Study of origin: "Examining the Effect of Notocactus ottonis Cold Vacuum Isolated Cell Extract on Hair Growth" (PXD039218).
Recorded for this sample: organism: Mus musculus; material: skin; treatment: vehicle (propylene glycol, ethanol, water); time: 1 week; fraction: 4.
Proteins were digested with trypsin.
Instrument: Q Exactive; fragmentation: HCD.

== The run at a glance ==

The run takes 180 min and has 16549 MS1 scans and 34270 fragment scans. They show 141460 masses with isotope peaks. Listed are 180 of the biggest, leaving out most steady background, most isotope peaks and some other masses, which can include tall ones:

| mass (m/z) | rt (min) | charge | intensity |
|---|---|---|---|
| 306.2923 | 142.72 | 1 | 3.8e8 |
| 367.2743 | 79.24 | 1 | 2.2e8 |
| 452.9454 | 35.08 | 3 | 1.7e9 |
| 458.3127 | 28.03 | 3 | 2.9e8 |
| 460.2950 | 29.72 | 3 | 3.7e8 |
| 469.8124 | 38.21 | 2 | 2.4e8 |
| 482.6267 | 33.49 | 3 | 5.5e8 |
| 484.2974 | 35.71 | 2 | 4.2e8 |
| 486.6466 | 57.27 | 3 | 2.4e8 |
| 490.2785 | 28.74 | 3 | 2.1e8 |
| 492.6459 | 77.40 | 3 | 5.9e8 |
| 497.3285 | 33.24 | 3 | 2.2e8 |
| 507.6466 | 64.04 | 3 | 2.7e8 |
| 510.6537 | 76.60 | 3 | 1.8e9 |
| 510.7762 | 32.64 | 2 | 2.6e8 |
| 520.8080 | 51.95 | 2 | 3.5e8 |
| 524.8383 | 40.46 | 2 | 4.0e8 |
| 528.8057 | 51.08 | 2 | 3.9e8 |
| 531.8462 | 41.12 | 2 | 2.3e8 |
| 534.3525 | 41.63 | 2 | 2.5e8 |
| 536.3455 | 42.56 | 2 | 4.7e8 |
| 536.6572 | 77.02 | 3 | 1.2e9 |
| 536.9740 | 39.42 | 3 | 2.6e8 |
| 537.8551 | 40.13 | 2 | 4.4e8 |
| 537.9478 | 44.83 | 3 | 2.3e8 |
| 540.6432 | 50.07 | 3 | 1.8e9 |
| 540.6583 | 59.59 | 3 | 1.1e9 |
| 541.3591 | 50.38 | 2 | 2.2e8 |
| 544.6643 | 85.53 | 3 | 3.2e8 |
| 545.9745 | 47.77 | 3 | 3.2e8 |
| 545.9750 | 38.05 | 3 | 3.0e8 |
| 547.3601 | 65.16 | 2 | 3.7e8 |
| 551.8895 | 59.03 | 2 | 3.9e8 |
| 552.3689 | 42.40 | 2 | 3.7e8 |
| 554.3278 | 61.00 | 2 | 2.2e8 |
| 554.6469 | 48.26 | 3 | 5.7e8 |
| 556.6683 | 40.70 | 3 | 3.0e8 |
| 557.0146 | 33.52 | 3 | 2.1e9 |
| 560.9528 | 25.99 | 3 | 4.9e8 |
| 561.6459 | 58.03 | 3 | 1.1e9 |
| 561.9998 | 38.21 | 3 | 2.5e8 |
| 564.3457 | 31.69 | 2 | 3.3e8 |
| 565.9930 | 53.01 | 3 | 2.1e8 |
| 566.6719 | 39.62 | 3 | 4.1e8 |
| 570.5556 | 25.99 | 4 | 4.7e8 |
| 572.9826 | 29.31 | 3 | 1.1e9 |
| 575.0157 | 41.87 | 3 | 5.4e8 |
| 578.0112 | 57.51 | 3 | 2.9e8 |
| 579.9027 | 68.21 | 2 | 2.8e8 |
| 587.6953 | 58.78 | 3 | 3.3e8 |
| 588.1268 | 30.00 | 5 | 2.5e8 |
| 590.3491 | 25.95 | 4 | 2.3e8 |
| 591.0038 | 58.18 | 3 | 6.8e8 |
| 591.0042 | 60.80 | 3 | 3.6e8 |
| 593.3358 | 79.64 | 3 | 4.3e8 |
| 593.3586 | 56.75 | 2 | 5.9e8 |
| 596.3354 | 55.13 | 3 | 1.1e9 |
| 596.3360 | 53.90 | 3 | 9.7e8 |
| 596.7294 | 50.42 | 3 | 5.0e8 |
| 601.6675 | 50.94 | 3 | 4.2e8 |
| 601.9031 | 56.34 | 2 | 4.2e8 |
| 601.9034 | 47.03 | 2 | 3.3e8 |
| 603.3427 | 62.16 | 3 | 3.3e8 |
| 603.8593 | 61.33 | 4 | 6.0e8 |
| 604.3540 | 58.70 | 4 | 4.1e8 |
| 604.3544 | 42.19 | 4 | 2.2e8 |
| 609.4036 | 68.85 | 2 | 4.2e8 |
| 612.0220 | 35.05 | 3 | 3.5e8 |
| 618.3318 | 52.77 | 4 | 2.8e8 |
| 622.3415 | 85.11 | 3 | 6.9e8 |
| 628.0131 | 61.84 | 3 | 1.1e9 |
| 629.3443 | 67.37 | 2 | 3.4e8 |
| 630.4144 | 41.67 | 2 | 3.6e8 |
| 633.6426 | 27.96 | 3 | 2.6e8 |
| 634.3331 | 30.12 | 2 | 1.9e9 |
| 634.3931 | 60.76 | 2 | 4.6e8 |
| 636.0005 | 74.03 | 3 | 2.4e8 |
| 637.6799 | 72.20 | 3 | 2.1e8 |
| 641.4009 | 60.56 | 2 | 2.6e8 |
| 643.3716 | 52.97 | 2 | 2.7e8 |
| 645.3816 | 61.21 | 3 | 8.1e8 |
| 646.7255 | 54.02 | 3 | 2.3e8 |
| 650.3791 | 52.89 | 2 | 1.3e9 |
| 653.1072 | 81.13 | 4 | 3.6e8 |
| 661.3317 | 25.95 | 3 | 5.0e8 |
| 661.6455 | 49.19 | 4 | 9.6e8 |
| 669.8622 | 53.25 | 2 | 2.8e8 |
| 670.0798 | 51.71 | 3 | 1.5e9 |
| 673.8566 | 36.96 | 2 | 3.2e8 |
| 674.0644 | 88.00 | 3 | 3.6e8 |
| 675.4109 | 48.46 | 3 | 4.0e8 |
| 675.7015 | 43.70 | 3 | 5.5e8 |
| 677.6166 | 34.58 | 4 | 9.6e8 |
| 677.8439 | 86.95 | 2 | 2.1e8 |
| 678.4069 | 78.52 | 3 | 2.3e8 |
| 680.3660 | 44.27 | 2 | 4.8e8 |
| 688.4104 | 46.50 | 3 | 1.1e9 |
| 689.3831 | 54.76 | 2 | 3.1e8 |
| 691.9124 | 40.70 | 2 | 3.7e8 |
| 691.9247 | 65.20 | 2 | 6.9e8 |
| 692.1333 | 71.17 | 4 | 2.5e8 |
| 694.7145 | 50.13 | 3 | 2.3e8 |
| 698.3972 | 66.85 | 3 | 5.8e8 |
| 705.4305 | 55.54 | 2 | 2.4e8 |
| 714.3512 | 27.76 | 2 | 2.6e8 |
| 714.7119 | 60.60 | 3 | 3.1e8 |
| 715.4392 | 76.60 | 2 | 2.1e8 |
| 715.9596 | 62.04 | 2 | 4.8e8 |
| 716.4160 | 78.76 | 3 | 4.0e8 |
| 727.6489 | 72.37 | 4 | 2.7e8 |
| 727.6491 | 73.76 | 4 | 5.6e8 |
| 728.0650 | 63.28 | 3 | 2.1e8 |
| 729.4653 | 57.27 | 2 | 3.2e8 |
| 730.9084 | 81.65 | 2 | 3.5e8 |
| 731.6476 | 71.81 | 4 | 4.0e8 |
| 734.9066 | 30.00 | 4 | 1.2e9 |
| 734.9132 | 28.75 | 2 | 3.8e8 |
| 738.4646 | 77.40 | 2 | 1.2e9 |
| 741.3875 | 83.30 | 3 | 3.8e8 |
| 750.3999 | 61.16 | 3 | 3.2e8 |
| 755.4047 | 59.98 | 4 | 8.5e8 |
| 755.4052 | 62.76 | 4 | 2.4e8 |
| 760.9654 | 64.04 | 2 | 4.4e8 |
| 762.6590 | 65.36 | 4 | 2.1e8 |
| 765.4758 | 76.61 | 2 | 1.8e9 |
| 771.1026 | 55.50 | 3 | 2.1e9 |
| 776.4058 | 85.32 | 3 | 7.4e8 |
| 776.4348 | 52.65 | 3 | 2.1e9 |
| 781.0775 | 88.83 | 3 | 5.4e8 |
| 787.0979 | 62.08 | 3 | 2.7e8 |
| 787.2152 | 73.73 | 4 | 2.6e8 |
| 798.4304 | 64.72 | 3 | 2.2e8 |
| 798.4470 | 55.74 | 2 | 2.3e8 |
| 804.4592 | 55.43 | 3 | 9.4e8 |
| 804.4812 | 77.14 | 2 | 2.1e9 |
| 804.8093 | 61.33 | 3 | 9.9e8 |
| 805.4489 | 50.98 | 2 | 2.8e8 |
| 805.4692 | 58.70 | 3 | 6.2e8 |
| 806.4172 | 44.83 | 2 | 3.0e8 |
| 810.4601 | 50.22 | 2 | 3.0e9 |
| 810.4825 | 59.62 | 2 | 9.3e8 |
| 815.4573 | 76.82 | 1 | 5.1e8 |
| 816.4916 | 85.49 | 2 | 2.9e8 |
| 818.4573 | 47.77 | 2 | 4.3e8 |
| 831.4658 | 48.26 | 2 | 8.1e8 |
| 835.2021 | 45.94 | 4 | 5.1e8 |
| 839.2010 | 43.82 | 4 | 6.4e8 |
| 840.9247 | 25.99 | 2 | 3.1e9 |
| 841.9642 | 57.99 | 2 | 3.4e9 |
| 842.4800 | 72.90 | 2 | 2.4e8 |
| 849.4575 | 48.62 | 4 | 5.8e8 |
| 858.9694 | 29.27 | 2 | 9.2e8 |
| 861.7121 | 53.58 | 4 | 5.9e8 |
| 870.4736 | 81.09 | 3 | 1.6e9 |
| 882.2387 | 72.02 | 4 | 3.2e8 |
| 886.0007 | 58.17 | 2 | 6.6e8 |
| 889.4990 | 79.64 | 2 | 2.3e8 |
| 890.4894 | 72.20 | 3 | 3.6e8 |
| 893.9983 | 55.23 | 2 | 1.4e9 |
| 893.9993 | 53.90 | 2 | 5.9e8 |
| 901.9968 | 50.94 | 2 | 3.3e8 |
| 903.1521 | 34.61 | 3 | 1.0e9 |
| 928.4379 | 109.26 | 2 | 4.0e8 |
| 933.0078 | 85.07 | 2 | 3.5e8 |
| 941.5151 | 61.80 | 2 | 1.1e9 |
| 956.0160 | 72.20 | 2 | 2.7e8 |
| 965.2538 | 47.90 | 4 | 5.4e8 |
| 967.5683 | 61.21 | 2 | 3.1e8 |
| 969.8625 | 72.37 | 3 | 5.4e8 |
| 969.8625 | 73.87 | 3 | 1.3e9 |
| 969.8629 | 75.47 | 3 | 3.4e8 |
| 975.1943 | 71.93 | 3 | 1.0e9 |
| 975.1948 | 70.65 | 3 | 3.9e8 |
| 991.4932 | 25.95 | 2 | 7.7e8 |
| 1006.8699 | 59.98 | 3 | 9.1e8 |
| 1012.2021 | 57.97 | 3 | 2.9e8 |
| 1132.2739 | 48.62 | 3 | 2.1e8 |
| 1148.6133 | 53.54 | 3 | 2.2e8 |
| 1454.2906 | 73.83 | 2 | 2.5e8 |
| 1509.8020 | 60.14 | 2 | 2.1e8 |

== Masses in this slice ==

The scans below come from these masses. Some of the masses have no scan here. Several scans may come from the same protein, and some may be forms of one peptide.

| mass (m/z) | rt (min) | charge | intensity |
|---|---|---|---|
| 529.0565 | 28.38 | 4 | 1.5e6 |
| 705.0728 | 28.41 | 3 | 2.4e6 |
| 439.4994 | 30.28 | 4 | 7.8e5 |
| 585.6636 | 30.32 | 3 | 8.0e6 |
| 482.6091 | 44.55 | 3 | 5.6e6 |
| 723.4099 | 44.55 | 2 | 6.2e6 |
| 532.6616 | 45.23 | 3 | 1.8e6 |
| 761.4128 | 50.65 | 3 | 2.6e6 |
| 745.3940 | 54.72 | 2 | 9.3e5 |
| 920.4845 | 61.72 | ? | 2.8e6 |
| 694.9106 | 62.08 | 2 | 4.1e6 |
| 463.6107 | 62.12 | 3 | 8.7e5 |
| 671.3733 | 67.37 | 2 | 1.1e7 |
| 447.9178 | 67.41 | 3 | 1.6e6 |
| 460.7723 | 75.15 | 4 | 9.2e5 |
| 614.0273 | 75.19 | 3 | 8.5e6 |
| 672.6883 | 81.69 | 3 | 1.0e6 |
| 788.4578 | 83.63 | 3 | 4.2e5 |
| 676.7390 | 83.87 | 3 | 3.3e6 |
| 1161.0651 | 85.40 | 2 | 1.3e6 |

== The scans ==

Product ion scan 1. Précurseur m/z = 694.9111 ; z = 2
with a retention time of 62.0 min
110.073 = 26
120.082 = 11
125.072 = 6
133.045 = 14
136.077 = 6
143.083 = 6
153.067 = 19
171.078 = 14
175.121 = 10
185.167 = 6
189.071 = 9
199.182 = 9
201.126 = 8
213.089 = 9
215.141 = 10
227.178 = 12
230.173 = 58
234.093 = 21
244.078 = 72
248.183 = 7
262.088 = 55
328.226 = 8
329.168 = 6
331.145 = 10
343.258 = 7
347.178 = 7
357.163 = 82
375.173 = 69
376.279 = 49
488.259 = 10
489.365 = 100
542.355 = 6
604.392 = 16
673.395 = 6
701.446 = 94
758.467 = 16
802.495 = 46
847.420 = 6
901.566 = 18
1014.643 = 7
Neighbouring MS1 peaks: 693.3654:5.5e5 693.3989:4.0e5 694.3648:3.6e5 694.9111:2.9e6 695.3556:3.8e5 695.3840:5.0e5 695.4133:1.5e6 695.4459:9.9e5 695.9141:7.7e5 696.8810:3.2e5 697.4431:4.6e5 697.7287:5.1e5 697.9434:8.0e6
Identified fragments: 489.365 y2 | 701.446 y4 | 357.163 b3-H2O | 244.078 b2-H2O | 375.173 b3 | 230.173 tag ion | 262.088 b2 | 376.279 y1 | 802.495 y5 | 234.093 a2 | 901.566 y6 | 604.392 y3 | 133.045 a1 | 227.178 int. LL | 215.141 int. TL | 488.259 b4 | 213.089 int. PD | 199.182 int. LL-CO | 201.126 int. VT | 328.226 int. TLL | 1014.643 y7 | 347.178 a3
Plausible peptides:
  C(+57.02)TLLVTPDLK(+229.16) - 99%

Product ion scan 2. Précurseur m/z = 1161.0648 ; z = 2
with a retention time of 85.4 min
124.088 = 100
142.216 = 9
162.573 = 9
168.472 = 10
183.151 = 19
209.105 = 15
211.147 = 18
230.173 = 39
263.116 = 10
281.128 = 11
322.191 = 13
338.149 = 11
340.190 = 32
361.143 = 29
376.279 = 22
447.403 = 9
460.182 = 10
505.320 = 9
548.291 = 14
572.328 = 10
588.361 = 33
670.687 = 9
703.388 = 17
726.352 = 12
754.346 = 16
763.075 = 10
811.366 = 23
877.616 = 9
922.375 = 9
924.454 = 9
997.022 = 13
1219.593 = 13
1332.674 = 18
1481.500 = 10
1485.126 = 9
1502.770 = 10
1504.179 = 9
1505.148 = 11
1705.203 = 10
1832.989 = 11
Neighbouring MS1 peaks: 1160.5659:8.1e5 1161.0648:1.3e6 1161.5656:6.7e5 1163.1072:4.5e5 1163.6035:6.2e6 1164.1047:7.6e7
Identified fragments: none
Plausible peptides: unidentified

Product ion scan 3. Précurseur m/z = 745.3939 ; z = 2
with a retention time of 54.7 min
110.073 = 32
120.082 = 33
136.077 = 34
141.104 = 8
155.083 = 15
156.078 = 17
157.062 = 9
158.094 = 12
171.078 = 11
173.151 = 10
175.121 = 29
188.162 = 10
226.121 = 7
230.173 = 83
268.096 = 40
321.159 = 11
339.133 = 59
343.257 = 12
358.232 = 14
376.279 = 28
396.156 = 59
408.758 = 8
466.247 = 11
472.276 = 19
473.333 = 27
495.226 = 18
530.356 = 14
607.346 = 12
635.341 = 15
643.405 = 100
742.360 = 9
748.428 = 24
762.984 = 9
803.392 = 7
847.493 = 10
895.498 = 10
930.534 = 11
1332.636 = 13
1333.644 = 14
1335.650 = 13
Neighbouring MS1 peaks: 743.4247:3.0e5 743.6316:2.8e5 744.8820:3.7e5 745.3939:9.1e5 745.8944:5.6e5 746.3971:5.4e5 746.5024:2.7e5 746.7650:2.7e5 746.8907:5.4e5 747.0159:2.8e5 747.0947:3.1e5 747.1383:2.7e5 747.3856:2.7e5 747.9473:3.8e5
Identified fragments: 230.173 tag ion | 136.077 immonium Y | 120.082 immonium F | 175.121 y1 | 748.428 b4 | 472.276 b2 | 635.341 b3 | 358.232 b1 | 158.094 y1-NH3 | 607.346 a3 | 466.247 y3 | 321.159 y2-NH3 | 895.498 b5 | 742.360 y5
Plausible peptides:
  (+229.16)-QNYLFEQYR - 99%

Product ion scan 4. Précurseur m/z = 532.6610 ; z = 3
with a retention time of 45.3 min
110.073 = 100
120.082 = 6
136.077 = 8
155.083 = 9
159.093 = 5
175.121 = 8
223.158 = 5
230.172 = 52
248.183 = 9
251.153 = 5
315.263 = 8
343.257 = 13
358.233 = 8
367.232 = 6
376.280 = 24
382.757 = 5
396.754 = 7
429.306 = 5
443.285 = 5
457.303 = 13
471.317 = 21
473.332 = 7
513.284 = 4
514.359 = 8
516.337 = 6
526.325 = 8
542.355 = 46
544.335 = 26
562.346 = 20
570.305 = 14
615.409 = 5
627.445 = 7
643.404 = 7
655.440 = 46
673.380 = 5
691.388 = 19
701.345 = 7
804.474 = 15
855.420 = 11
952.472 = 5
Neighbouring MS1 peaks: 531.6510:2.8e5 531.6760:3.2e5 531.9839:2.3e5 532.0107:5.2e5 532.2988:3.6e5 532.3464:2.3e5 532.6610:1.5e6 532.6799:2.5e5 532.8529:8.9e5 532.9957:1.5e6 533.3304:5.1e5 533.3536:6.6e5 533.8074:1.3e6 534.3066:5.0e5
Identified fragments: 110.073 immonium H | 230.172 tag ion | 655.440 b4 | 542.355 b3 | 544.335 y3-H2O | 376.280 y1 | 471.317 b2 | 562.346 y3 | 691.388 y4 | 804.474 y5 | 343.257 b1 | 514.359 a3 | 315.263 a1 | 627.445 a4 | 396.754 b5++ | 673.380 y4-H2O | 223.158 int. IH-CO | 251.153 int. IH
Plausible peptides:
  (+229.16)-LQAIHLEGEK(+229.16) - 99%

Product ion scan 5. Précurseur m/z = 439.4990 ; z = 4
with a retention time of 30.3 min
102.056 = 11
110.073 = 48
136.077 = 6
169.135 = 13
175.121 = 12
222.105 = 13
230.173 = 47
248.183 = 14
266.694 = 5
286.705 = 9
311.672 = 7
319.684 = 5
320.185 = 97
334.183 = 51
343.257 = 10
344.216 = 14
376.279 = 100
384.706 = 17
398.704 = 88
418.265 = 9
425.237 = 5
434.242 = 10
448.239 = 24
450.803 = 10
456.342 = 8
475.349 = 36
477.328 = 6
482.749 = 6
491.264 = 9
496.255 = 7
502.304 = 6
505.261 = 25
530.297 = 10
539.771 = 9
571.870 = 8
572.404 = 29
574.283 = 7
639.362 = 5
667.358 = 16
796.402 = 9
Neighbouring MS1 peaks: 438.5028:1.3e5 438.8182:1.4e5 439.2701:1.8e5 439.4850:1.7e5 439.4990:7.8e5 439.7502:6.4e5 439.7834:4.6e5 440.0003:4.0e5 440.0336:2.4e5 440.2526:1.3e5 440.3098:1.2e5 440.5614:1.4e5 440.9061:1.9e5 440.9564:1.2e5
Identified fragments: 376.279 y1 | 398.704 b4++ | 334.183 b3++ | 110.073 immonium H | 230.173 tag ion | 475.349 y2 | 572.404 y3 | 505.261 b6++ | 448.239 b5++ | 667.358 b3 | 344.216 b1 | 102.056 immonium E | 530.297 b2 | 796.402 b4 | 286.705 y3++ | 539.771 b7-H2O++ | 496.255 b6-H2O++ | 502.304 a2 | 639.362 a3
Plausible peptides:
  (+229.16)-NWHEVNSSPVK(+229.16) - 99%

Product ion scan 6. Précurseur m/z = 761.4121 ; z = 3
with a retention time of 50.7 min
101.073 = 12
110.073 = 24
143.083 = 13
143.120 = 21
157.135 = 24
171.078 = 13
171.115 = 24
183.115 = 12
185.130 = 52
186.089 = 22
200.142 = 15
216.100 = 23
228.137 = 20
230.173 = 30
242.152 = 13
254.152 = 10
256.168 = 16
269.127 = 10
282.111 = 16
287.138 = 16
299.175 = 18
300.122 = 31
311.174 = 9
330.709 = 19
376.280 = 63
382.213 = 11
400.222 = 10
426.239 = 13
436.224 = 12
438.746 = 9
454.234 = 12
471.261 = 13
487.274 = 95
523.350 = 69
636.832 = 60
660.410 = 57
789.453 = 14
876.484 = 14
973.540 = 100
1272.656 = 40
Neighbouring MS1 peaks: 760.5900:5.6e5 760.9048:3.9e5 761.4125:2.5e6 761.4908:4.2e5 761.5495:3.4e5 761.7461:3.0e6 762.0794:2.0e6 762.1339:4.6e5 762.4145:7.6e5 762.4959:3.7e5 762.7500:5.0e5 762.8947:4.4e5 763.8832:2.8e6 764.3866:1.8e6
Identified fragments: 973.540 y6 | 487.274 y6++ | 523.350 y2 | 376.280 y1 | 636.832 y9++ | 660.410 y3 | 185.130 b2 | 1272.656 y9 | 300.122 int. PSD | 230.173 tag ion | 110.073 immonium H | 157.135 a2 | 171.115 int. GI | 216.100 int. TN | 186.089 int. GQ | 143.120 int. GI-CO | 228.137 int. NL | 330.709 y3++ | 299.175 int. NLA | 256.168 b3 | 282.111 int. PSD-H2O | 287.138 int. ATN | 200.142 int. NL-CO | 789.453 y4 | 876.484 y5 | 143.083 int. AA | 242.152 int. LAG | 471.261 b5 | 454.234 b5-NH3 | 101.073 immonium Q | 400.222 int. ATNL | 269.127 int. ATN-H2O | 438.746 y5++
Plausible peptides:
  IAATNLAGIGQPSDPSEHFK(+229.16) - 99%

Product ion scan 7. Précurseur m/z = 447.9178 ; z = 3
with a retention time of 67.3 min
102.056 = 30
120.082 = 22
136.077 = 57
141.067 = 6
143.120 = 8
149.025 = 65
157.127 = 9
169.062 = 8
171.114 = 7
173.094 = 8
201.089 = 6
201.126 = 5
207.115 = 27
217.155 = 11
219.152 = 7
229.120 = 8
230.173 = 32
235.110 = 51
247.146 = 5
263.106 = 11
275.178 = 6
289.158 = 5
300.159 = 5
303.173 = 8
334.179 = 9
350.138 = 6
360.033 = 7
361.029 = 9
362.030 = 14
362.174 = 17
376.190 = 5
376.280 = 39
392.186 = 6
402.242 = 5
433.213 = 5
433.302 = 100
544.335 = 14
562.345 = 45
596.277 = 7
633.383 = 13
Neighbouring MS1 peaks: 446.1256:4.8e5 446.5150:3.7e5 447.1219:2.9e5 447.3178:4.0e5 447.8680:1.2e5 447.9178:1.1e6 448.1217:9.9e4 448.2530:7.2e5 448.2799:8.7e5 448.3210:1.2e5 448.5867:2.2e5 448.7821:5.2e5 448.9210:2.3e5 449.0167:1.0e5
Identified fragments: 433.302 y2 | 136.077 immonium Y | 235.110 b2 | 562.345 y3 | 376.280 y1 | 230.173 tag ion | 102.056 immonium E | 207.115 a2 | 120.082 immonium F | 362.174 int. VFD | 544.335 y3-H2O | 633.383 y4 | 263.106 int. FD | 217.155 y2++ | 334.179 b3 | 229.120 int. DL | 173.094 int. AE-CO | 143.120 int. AV-CO | 171.114 int. AV | 219.152 int. VF-CO | 596.277 b5 | 201.089 int. AE | 247.146 int. VF | 201.126 int. DL-CO | 376.190 int. FDL | 433.213 int. AVFD | 300.159 int. DLA
Plausible peptides:
  YAVFDLAEGK(+229.16) - 99%

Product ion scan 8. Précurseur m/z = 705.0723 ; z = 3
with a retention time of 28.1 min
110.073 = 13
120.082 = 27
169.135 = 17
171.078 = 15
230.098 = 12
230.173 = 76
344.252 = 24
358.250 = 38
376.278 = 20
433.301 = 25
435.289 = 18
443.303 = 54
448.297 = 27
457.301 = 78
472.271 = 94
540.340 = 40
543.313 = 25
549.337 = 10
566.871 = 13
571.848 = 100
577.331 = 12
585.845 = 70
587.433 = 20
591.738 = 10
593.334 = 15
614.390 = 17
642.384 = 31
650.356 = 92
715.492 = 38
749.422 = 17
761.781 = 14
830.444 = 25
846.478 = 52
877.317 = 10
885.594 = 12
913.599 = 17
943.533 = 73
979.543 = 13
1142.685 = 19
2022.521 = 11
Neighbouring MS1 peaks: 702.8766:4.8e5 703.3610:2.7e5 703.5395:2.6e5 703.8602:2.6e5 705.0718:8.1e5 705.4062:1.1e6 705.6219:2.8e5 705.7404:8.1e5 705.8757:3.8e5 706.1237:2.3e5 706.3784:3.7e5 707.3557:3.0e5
Identified fragments: 472.271 y7++ | 650.356 y4 | 457.301 b4++ | 230.173 tag ion | 943.533 y7 | 585.845 b6++ | 846.478 y6 | 358.250 b2++ | 715.492 b2 | 448.297 b4-H2O++ | 433.301 y2 | 376.278 y1 | 587.433 b1 | 913.599 b4 | 749.422 y5 | 593.334 y3 | 577.331 b6-NH3++
Plausible peptides:
  (+229.16)-K(+229.16)QPTPC(+57.02)PPVGC(+57.02)GK(+229.16) - 99%

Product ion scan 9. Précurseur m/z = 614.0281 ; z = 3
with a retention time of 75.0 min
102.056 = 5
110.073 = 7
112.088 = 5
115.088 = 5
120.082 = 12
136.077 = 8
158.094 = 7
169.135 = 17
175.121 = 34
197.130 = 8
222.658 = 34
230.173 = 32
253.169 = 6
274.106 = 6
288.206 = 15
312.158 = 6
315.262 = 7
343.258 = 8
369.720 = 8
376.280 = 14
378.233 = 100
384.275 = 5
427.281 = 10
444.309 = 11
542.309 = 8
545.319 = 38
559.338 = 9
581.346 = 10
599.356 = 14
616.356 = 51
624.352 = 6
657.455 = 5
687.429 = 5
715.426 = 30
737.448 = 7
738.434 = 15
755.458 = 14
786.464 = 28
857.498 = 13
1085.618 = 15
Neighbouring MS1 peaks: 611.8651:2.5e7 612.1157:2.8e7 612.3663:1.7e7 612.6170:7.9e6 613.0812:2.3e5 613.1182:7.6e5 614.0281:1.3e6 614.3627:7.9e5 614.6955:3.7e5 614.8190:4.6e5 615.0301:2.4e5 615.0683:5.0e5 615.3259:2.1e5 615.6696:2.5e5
Identified fragments: 378.233 y6++ | 616.356 b4 | 545.319 b3 | 175.121 y1 | 222.658 y3++ | 230.173 tag ion | 715.426 b5 | 786.464 b6 | 169.135 int. PV-CO | 1085.618 b9 | 738.434 y6-NH3 | 755.458 y6 | 857.498 b7 | 444.309 y3 | 427.281 y3-NH3 | 581.346 int. PVDLR | 559.338 y4 | 343.258 b1 | 369.720 y6-NH3++ | 542.309 y4-NH3 | 197.130 int. PV | 315.262 a1 | 737.448 y6-H2O | 158.094 y1-NH3 | 312.158 int. DPV | 274.106 int. SDA | 112.088 immonium R-NH3 | 687.429 a5
Plausible peptides:
  (+229.16)-ISDAVAALDPVDLRR - 99%

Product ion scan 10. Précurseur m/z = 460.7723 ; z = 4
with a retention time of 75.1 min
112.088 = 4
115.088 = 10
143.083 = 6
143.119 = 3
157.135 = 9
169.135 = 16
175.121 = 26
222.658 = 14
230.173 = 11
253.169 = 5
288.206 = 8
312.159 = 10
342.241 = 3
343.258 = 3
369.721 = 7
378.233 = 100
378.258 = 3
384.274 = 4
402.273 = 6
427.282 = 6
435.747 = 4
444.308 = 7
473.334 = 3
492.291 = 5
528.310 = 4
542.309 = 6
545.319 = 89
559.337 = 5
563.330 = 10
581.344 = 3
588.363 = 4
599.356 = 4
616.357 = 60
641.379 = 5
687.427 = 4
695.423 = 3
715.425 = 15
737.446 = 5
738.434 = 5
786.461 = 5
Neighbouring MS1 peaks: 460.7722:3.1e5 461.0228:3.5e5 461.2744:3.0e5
Same neutral mass as scan 9, in a different charge state and at about the same time. The peaks in common include scan 9's b4, b5, b6, y1, y3, y3++, y4 and y6++.
Identified fragments: 378.233 y6++ | 545.319 b3 | 616.357 b4 | 175.121 y1 | 715.425 b5 | 222.658 y3++ | 230.173 tag ion | 312.159 int. DPV | 115.088 int. AA-CO | 563.330 y10++ | 444.308 y3 | 369.721 y6-NH3++ | 143.083 int. AA | 427.282 y3-NH3 | 542.309 y4-NH3 | 492.291 y8++ | 559.337 y4 | 737.446 y6-H2O | 738.434 y6-NH3 | 641.379 y5-NH3 | 786.461 b6 | 112.088 immonium R-NH3 | 588.363 a4 | 687.427 a5 | 435.747 y7++ | 343.258 b1 | 581.344 int. PVDLR
Plausible peptides:
  (+229.16)-ISDAVAALDPVDLRR - 99%

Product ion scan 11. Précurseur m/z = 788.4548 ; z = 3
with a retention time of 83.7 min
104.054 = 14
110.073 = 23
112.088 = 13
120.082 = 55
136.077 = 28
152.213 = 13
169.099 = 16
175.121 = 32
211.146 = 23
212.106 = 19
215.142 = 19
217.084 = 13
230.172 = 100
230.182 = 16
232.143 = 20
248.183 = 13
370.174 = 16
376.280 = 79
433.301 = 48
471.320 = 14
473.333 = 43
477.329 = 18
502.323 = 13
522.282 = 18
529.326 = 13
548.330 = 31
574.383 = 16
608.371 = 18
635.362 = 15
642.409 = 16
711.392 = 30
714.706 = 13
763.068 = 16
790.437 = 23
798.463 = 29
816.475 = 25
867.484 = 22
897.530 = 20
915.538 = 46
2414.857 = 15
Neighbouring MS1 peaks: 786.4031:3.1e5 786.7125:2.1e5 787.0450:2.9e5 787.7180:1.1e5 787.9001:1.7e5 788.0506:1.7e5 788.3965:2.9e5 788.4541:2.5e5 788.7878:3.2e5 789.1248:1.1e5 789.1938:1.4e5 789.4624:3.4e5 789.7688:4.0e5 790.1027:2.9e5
Identified fragments: 230.172 tag ion | 376.280 y1 | 433.301 y2 | 915.538 b7 | 548.330 y3 | 711.392 y4 | 798.463 b6-H2O | 136.077 immonium Y | 816.475 b6 | 867.484 y6 | 897.530 b7-H2O | 642.409 b4 | 370.174 int. PASGG | 529.326 b3
Plausible peptides:
  (+229.16)-ELGLSSVPASGGLVGVYN(+0.98)GK(+229.16) - 90%

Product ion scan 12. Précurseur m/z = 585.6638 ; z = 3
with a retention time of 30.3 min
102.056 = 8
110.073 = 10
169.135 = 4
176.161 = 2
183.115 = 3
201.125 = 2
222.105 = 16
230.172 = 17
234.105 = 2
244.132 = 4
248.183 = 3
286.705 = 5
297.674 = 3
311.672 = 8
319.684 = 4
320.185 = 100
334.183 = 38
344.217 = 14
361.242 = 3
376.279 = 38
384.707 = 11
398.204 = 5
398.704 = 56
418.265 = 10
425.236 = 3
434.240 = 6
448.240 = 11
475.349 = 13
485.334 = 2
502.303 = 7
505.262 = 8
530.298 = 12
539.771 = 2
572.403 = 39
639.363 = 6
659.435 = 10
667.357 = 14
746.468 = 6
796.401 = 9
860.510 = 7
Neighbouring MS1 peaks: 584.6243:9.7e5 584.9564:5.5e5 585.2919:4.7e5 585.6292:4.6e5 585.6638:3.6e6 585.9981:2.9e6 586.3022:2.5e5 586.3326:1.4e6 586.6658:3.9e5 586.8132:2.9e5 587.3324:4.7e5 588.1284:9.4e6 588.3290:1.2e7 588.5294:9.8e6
Same neutral mass as scan 5, at another charge and at about the same time. The peaks in common include scan 5's b4, b4++, b5++, b6++, y1, y2, y3 and y3++.
Identified fragments: 398.704 b4++ | 572.403 y3 | 334.183 b3++ | 376.279 y1 | 230.172 tag ion | 344.217 b1 | 667.357 b3 | 475.349 y2 | 530.298 b2 | 448.240 b5++ | 110.073 immonium H | 659.435 y4 | 796.401 b4 | 505.262 b6++ | 102.056 immonium E | 860.510 y6 | 502.303 a2 | 639.363 a3 | 746.468 y5 | 286.705 y3++ | 539.771 b7-H2O++
Plausible peptides:
  (+229.16)-NWHEVNSSPVK(+229.16) - 99%

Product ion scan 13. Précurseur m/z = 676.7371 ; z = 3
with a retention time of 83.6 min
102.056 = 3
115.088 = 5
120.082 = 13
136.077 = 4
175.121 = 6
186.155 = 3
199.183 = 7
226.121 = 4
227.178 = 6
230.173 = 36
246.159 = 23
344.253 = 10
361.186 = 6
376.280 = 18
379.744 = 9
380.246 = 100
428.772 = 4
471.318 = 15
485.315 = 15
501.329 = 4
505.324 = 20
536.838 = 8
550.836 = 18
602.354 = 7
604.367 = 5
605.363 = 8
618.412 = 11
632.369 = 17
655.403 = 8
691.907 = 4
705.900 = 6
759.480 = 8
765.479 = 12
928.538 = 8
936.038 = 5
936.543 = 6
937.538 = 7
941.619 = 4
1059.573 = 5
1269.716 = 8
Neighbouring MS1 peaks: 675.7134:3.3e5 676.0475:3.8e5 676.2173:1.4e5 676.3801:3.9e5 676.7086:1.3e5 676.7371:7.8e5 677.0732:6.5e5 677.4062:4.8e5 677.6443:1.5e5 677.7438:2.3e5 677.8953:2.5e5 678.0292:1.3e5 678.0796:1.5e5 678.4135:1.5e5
Identified fragments: 380.246 b3++ | 230.173 tag ion | 505.324 y2 | 550.836 b6++ | 376.280 y1 | 632.369 b7++ | 485.315 b5++ | 120.082 immonium F | 765.479 y4 | 618.412 y3 | 1269.716 y8 | 928.538 y5 | 759.480 b3 | 705.900 b8++ | 136.077 immonium Y | 428.772 b4++ | 102.056 immonium E
Plausible peptides:
  (+229.16)-GK(+229.16)DPLMYFIEK(+229.16) - 99%

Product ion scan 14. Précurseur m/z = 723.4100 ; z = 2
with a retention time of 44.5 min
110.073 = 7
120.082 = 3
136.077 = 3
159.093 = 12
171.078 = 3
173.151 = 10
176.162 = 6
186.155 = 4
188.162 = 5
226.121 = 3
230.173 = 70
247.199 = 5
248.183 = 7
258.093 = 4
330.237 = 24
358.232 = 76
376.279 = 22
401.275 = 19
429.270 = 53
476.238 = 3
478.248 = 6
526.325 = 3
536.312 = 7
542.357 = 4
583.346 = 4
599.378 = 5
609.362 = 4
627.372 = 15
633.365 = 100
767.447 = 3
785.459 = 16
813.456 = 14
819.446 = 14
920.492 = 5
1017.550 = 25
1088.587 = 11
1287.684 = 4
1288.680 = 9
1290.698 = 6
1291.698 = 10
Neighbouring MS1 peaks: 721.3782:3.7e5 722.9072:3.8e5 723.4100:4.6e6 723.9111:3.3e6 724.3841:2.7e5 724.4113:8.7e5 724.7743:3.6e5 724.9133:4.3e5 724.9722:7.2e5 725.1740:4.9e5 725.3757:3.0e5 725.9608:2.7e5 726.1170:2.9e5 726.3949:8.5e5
Identified fragments: 633.365 y3 | 358.232 b1 | 230.173 tag ion | 429.270 b2 | 1017.550 y6 | 330.237 a1 | 376.279 y1 | 401.275 a2 | 785.459 a5 | 627.372 b4 | 813.456 b5 | 819.446 y4 | 159.093 immonium W | 1088.587 y7 | 536.312 y2 | 599.378 a4 | 920.492 y5 | 609.362 b4-H2O | 258.093 int. PC(+57.02) | 526.325 b3
Plausible peptides:
  (+229.16)-QAPTWPC(+57.02)K(+229.16) - 99%

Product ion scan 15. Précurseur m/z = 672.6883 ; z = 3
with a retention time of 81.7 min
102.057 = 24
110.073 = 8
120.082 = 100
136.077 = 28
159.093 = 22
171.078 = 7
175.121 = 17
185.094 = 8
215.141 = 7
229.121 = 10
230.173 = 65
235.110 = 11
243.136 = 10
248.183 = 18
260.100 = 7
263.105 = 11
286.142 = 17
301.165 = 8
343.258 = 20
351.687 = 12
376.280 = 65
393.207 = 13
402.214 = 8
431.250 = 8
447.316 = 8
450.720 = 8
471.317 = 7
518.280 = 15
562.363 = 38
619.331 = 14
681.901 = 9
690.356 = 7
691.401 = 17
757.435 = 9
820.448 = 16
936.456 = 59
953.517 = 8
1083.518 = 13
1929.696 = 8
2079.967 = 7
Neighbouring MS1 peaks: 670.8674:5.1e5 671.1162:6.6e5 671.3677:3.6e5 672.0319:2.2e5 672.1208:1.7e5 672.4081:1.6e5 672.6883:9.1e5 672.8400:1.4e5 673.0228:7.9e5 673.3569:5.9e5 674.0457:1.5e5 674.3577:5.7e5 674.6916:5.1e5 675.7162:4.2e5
Identified fragments: 120.082 immonium F | 230.173 tag ion | 376.280 y1 | 936.456 b8 | 562.363 y2 | 102.057 immonium E | 159.093 immonium W | 691.401 y3 | 820.448 y4 | 518.280 b4 | 619.331 b5 | 1083.518 b9 | 263.105 int. DF | 235.110 int. DF-CO | 243.136 int. LE | 402.214 y4-NH3++ | 431.250 b3 | 215.141 int. LE-CO | 690.356 y9-H2O++
Plausible peptides:
  (+229.16)-SGGSTTTDFLEEWK(+229.16) - 99%

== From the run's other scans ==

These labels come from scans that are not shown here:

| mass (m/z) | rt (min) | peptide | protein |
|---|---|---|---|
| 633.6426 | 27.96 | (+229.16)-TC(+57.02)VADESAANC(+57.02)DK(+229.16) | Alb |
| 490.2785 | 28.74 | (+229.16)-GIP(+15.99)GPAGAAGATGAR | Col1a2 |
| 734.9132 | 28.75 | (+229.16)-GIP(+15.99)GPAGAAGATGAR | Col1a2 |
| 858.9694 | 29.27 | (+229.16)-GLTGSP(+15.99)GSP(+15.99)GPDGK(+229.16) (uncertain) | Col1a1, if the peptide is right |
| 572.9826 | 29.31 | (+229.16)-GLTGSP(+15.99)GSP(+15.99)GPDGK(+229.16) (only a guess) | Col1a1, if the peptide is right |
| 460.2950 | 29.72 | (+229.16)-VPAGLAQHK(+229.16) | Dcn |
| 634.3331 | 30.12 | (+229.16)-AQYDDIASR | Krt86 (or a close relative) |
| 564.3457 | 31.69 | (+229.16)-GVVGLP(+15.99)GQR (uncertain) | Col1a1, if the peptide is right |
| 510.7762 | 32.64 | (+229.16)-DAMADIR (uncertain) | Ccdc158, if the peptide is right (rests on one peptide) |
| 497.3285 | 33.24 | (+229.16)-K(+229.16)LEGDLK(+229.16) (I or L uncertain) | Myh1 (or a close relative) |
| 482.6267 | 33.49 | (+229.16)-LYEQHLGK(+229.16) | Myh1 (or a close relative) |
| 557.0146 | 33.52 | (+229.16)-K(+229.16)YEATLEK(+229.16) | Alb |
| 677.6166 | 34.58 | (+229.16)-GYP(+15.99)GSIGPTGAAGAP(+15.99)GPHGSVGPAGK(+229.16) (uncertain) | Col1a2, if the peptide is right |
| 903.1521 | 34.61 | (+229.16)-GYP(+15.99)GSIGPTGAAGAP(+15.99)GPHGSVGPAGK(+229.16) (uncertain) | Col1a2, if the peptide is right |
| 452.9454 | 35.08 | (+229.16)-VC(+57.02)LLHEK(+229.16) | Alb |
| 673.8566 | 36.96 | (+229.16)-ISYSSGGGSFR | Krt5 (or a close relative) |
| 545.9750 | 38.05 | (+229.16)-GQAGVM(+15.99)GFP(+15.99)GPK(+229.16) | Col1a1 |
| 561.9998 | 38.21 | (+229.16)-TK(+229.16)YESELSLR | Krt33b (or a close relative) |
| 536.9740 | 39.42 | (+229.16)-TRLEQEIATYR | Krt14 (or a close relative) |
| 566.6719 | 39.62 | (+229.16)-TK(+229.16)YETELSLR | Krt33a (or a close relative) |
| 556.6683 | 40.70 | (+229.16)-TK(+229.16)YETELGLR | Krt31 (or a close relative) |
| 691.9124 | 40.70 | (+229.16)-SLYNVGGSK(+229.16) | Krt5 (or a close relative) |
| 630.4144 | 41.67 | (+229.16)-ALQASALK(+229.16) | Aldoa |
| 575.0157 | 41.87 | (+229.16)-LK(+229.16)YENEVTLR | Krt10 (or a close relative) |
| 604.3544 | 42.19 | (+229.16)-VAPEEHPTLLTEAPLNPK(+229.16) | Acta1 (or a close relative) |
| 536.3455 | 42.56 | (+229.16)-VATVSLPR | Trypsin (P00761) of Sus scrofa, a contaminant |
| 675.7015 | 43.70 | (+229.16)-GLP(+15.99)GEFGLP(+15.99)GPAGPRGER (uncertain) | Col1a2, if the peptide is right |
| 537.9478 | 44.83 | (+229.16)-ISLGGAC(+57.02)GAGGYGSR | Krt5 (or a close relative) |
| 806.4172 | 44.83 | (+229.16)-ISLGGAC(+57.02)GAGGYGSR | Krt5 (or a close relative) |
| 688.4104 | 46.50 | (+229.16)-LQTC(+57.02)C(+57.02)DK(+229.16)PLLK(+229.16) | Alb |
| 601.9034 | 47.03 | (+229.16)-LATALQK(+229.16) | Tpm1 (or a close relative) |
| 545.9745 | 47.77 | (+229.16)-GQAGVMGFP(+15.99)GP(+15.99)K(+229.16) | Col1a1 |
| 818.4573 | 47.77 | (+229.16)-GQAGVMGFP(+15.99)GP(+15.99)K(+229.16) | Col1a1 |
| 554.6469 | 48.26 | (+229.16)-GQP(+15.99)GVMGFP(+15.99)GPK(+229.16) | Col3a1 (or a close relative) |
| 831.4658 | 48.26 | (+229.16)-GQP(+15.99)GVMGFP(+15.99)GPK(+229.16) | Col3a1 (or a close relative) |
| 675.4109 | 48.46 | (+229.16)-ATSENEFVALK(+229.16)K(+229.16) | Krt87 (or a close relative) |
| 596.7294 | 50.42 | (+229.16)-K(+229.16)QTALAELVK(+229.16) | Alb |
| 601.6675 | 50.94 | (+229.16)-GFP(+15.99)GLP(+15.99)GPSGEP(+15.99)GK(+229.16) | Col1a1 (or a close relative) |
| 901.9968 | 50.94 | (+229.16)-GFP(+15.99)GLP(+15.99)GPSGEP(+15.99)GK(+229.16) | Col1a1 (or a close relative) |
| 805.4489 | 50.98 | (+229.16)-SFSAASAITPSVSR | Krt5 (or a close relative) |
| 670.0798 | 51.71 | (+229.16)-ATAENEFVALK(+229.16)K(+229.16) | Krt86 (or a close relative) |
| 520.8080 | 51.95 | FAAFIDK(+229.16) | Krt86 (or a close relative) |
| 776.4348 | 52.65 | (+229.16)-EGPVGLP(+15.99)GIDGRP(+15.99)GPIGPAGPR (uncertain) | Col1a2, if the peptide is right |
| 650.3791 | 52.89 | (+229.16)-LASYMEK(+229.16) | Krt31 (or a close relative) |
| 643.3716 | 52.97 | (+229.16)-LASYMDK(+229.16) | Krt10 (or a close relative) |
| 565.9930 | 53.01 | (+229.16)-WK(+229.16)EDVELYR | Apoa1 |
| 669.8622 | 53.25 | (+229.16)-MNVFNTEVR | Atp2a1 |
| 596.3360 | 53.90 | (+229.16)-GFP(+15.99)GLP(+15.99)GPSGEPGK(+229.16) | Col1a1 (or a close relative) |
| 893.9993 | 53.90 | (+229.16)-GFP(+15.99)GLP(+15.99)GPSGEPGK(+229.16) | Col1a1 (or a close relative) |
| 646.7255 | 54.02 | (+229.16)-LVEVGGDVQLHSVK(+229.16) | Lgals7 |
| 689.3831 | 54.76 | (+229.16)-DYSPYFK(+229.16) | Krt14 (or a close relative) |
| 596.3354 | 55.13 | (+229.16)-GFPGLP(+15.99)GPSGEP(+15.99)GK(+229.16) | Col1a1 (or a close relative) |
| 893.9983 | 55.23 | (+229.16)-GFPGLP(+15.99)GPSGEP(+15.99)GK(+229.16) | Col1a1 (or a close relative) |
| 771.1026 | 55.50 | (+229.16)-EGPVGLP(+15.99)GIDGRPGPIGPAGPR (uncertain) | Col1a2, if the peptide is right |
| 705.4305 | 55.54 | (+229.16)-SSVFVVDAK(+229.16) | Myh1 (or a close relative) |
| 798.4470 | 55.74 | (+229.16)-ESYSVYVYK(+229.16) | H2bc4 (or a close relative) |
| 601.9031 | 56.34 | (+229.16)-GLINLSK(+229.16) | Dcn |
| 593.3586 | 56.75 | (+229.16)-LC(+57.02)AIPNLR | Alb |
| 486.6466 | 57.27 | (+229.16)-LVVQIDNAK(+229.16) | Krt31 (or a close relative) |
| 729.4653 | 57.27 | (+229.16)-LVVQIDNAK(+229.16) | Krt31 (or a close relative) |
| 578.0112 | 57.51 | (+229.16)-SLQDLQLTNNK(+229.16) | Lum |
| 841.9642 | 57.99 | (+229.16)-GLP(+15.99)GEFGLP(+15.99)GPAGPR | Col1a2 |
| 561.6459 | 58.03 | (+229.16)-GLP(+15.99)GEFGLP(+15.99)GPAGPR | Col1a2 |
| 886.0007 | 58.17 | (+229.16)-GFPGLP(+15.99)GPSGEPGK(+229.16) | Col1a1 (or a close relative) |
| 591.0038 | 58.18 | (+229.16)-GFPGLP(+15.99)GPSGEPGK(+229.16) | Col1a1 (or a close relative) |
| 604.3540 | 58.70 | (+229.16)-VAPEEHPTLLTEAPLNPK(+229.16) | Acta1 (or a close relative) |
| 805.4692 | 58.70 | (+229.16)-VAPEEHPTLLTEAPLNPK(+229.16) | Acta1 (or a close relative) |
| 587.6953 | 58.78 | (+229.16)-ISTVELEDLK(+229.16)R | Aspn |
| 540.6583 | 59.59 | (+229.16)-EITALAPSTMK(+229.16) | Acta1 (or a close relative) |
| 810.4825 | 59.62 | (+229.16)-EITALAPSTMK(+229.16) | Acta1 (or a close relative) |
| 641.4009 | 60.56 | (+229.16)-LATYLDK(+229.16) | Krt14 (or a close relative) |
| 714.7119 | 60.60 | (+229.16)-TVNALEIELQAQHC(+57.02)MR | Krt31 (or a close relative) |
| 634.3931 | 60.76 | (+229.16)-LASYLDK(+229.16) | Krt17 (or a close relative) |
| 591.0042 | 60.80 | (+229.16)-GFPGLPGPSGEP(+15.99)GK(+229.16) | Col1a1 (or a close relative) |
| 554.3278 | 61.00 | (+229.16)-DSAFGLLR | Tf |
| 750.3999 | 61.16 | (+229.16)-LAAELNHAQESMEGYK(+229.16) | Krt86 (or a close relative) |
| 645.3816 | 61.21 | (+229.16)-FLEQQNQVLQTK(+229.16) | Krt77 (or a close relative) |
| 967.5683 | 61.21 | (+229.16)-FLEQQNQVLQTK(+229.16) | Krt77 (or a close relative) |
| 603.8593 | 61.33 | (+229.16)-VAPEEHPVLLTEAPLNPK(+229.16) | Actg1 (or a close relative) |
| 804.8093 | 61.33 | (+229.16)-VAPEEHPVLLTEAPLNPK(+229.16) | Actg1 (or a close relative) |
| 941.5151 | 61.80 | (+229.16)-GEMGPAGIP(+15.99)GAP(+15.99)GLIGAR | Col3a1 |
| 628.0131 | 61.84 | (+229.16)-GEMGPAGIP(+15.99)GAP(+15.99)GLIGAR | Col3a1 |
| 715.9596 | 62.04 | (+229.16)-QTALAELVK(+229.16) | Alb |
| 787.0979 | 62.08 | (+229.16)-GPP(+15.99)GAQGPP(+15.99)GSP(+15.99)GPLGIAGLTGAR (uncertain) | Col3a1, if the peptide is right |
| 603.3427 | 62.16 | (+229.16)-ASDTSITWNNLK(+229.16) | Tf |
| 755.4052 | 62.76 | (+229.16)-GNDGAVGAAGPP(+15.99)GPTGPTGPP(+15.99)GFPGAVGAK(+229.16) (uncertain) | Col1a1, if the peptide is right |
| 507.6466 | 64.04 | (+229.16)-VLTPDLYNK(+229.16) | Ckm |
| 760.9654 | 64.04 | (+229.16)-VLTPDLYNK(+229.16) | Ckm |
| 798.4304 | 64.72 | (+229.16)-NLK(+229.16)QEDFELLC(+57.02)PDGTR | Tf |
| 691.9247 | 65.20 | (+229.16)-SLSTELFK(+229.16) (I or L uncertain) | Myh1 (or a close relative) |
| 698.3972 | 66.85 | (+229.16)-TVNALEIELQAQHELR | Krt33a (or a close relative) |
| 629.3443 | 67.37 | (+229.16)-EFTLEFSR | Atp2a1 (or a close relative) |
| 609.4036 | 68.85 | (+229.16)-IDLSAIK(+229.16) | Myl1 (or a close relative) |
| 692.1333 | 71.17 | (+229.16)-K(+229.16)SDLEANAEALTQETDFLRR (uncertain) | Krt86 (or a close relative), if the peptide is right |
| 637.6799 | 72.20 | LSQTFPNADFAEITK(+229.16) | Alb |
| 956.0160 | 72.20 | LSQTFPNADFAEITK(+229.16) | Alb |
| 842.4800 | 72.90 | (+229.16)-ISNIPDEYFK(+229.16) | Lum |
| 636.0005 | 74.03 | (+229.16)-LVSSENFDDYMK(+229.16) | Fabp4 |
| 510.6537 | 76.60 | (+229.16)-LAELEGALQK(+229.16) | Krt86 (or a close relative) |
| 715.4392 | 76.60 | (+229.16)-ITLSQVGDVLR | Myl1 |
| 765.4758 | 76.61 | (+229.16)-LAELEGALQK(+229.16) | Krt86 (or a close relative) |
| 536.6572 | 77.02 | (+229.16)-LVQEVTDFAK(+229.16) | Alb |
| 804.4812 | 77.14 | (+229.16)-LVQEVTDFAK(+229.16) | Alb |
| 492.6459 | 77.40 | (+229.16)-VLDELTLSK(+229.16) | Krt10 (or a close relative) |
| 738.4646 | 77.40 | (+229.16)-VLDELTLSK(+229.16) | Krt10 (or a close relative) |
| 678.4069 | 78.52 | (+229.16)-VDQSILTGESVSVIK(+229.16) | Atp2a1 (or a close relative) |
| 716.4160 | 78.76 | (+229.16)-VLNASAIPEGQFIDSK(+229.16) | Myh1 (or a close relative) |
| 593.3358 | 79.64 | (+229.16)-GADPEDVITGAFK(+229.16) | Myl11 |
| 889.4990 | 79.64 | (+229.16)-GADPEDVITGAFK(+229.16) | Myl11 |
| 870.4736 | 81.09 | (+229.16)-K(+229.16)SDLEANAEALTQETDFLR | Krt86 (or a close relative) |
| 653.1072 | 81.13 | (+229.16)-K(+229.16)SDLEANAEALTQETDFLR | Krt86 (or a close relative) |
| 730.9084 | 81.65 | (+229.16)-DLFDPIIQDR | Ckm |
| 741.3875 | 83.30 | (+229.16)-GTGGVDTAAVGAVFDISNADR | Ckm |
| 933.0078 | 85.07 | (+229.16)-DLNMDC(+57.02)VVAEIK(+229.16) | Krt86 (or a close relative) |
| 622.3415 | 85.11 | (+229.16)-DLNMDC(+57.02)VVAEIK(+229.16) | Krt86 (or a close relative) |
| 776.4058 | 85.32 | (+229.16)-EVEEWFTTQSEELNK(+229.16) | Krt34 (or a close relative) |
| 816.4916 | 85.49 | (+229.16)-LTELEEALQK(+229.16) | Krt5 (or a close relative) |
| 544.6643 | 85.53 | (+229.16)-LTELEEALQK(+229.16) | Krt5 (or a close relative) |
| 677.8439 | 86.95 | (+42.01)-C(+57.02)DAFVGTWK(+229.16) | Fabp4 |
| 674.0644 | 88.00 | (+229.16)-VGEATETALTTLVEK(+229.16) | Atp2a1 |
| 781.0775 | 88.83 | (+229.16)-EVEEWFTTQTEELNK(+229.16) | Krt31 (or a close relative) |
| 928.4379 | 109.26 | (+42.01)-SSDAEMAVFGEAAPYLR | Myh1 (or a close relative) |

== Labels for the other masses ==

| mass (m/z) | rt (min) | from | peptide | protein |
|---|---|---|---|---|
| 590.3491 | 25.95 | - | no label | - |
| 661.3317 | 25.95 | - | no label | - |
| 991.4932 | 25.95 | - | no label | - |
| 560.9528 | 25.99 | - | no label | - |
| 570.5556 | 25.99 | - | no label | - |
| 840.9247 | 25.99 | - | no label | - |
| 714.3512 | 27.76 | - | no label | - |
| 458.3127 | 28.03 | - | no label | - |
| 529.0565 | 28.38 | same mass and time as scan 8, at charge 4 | (+229.16)-K(+229.16)QPTPC(+57.02)PPVGC(+57.02)GK(+229.16) | Loricrin |
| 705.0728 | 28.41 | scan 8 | (+229.16)-K(+229.16)QPTPC(+57.02)PPVGC(+57.02)GK(+229.16) | Loricrin |
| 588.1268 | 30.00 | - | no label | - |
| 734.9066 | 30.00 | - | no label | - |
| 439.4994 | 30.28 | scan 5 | (+229.16)-NWHEVNSSPVK(+229.16) | Myom2 |
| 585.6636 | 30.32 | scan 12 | (+229.16)-NWHEVNSSPVK(+229.16) | Myom2 |
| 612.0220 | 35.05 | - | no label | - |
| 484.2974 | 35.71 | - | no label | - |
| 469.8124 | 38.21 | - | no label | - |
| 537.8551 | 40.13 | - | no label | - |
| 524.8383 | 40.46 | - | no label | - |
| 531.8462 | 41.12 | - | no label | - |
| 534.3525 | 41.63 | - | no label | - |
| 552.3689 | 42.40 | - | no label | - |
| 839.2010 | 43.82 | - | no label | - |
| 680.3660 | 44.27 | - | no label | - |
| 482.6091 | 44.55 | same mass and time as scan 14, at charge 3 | (+229.16)-QAPTWPC(+57.02)K(+229.16) | Loricrin |
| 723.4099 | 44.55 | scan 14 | (+229.16)-QAPTWPC(+57.02)K(+229.16) | Loricrin |
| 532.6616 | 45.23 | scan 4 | (+229.16)-LQAIHLEGEK(+229.16) | Myom2 |
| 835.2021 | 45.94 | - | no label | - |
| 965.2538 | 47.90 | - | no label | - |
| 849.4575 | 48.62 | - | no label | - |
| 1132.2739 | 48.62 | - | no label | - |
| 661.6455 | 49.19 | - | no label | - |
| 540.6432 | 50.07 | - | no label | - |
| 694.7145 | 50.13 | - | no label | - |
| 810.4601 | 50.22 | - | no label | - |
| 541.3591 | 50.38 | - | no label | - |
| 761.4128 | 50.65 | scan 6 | IAATNLAGIGQPSDPSEHFK(+229.16) | Myom2 |
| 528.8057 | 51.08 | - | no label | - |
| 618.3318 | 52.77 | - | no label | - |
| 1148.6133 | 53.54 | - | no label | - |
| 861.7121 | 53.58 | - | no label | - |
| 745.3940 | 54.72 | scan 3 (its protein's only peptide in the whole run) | (+229.16)-QNYLFEQYR | Cars1 (rests on one peptide) |
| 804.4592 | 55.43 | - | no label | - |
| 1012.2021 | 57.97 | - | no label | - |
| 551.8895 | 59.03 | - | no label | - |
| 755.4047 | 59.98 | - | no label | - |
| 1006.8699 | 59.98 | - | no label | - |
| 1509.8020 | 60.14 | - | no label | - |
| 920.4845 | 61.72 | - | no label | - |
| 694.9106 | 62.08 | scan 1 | C(+57.02)TLLVTPDLK(+229.16) | Myom2 |
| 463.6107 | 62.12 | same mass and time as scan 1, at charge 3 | C(+57.02)TLLVTPDLK(+229.16) | Myom2 |
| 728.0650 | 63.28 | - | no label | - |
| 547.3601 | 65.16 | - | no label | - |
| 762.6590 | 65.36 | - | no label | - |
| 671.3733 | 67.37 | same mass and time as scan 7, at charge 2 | YAVFDLAEGK(+229.16) | Myom2 |
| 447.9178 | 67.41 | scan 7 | YAVFDLAEGK(+229.16) | Myom2 |
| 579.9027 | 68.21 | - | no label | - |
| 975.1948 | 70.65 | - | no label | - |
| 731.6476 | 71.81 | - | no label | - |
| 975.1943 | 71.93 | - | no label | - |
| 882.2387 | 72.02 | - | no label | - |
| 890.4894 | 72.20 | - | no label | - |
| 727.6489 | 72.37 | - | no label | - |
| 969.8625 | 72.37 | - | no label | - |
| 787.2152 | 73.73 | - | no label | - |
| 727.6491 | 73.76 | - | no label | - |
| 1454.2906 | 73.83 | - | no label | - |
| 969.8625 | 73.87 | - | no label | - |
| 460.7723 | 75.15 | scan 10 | (+229.16)-ISDAVAALDPVDLRR | Myom2 |
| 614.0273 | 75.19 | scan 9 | (+229.16)-ISDAVAALDPVDLRR | Myom2 |
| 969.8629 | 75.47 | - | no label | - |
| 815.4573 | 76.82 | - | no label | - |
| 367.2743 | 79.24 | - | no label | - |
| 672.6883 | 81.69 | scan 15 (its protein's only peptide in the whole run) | (+229.16)-SGGSTTTDFLEEWK(+229.16) | Pawr (rests on one peptide) |
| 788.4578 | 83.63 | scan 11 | (+229.16)-ELGLSSVPASGGLVGVYN(+0.98)GK(+229.16) | Pcyox1 |
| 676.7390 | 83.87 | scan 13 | (+229.16)-GK(+229.16)DPLMYFIEK(+229.16) | Myom2 |
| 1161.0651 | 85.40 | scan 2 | no label | - |
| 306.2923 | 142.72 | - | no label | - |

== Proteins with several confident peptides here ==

- Scans 1, 4, 5, 6, 7, 9, 10, 12 and 13: 7 peptides of Myomesin 2 (Myom2, Q14BI5, Mus musculus). These scans cover residues 299-308, 471-495, 538-548, 570-579, 756-766 and 785-804 of its 1463 residues.
- Scans 8 and 14: 2 peptides of Loricrin (Loricrin, P18165, Mus musculus). These scans cover residues 6-18 and 479-486 of its 486 residues.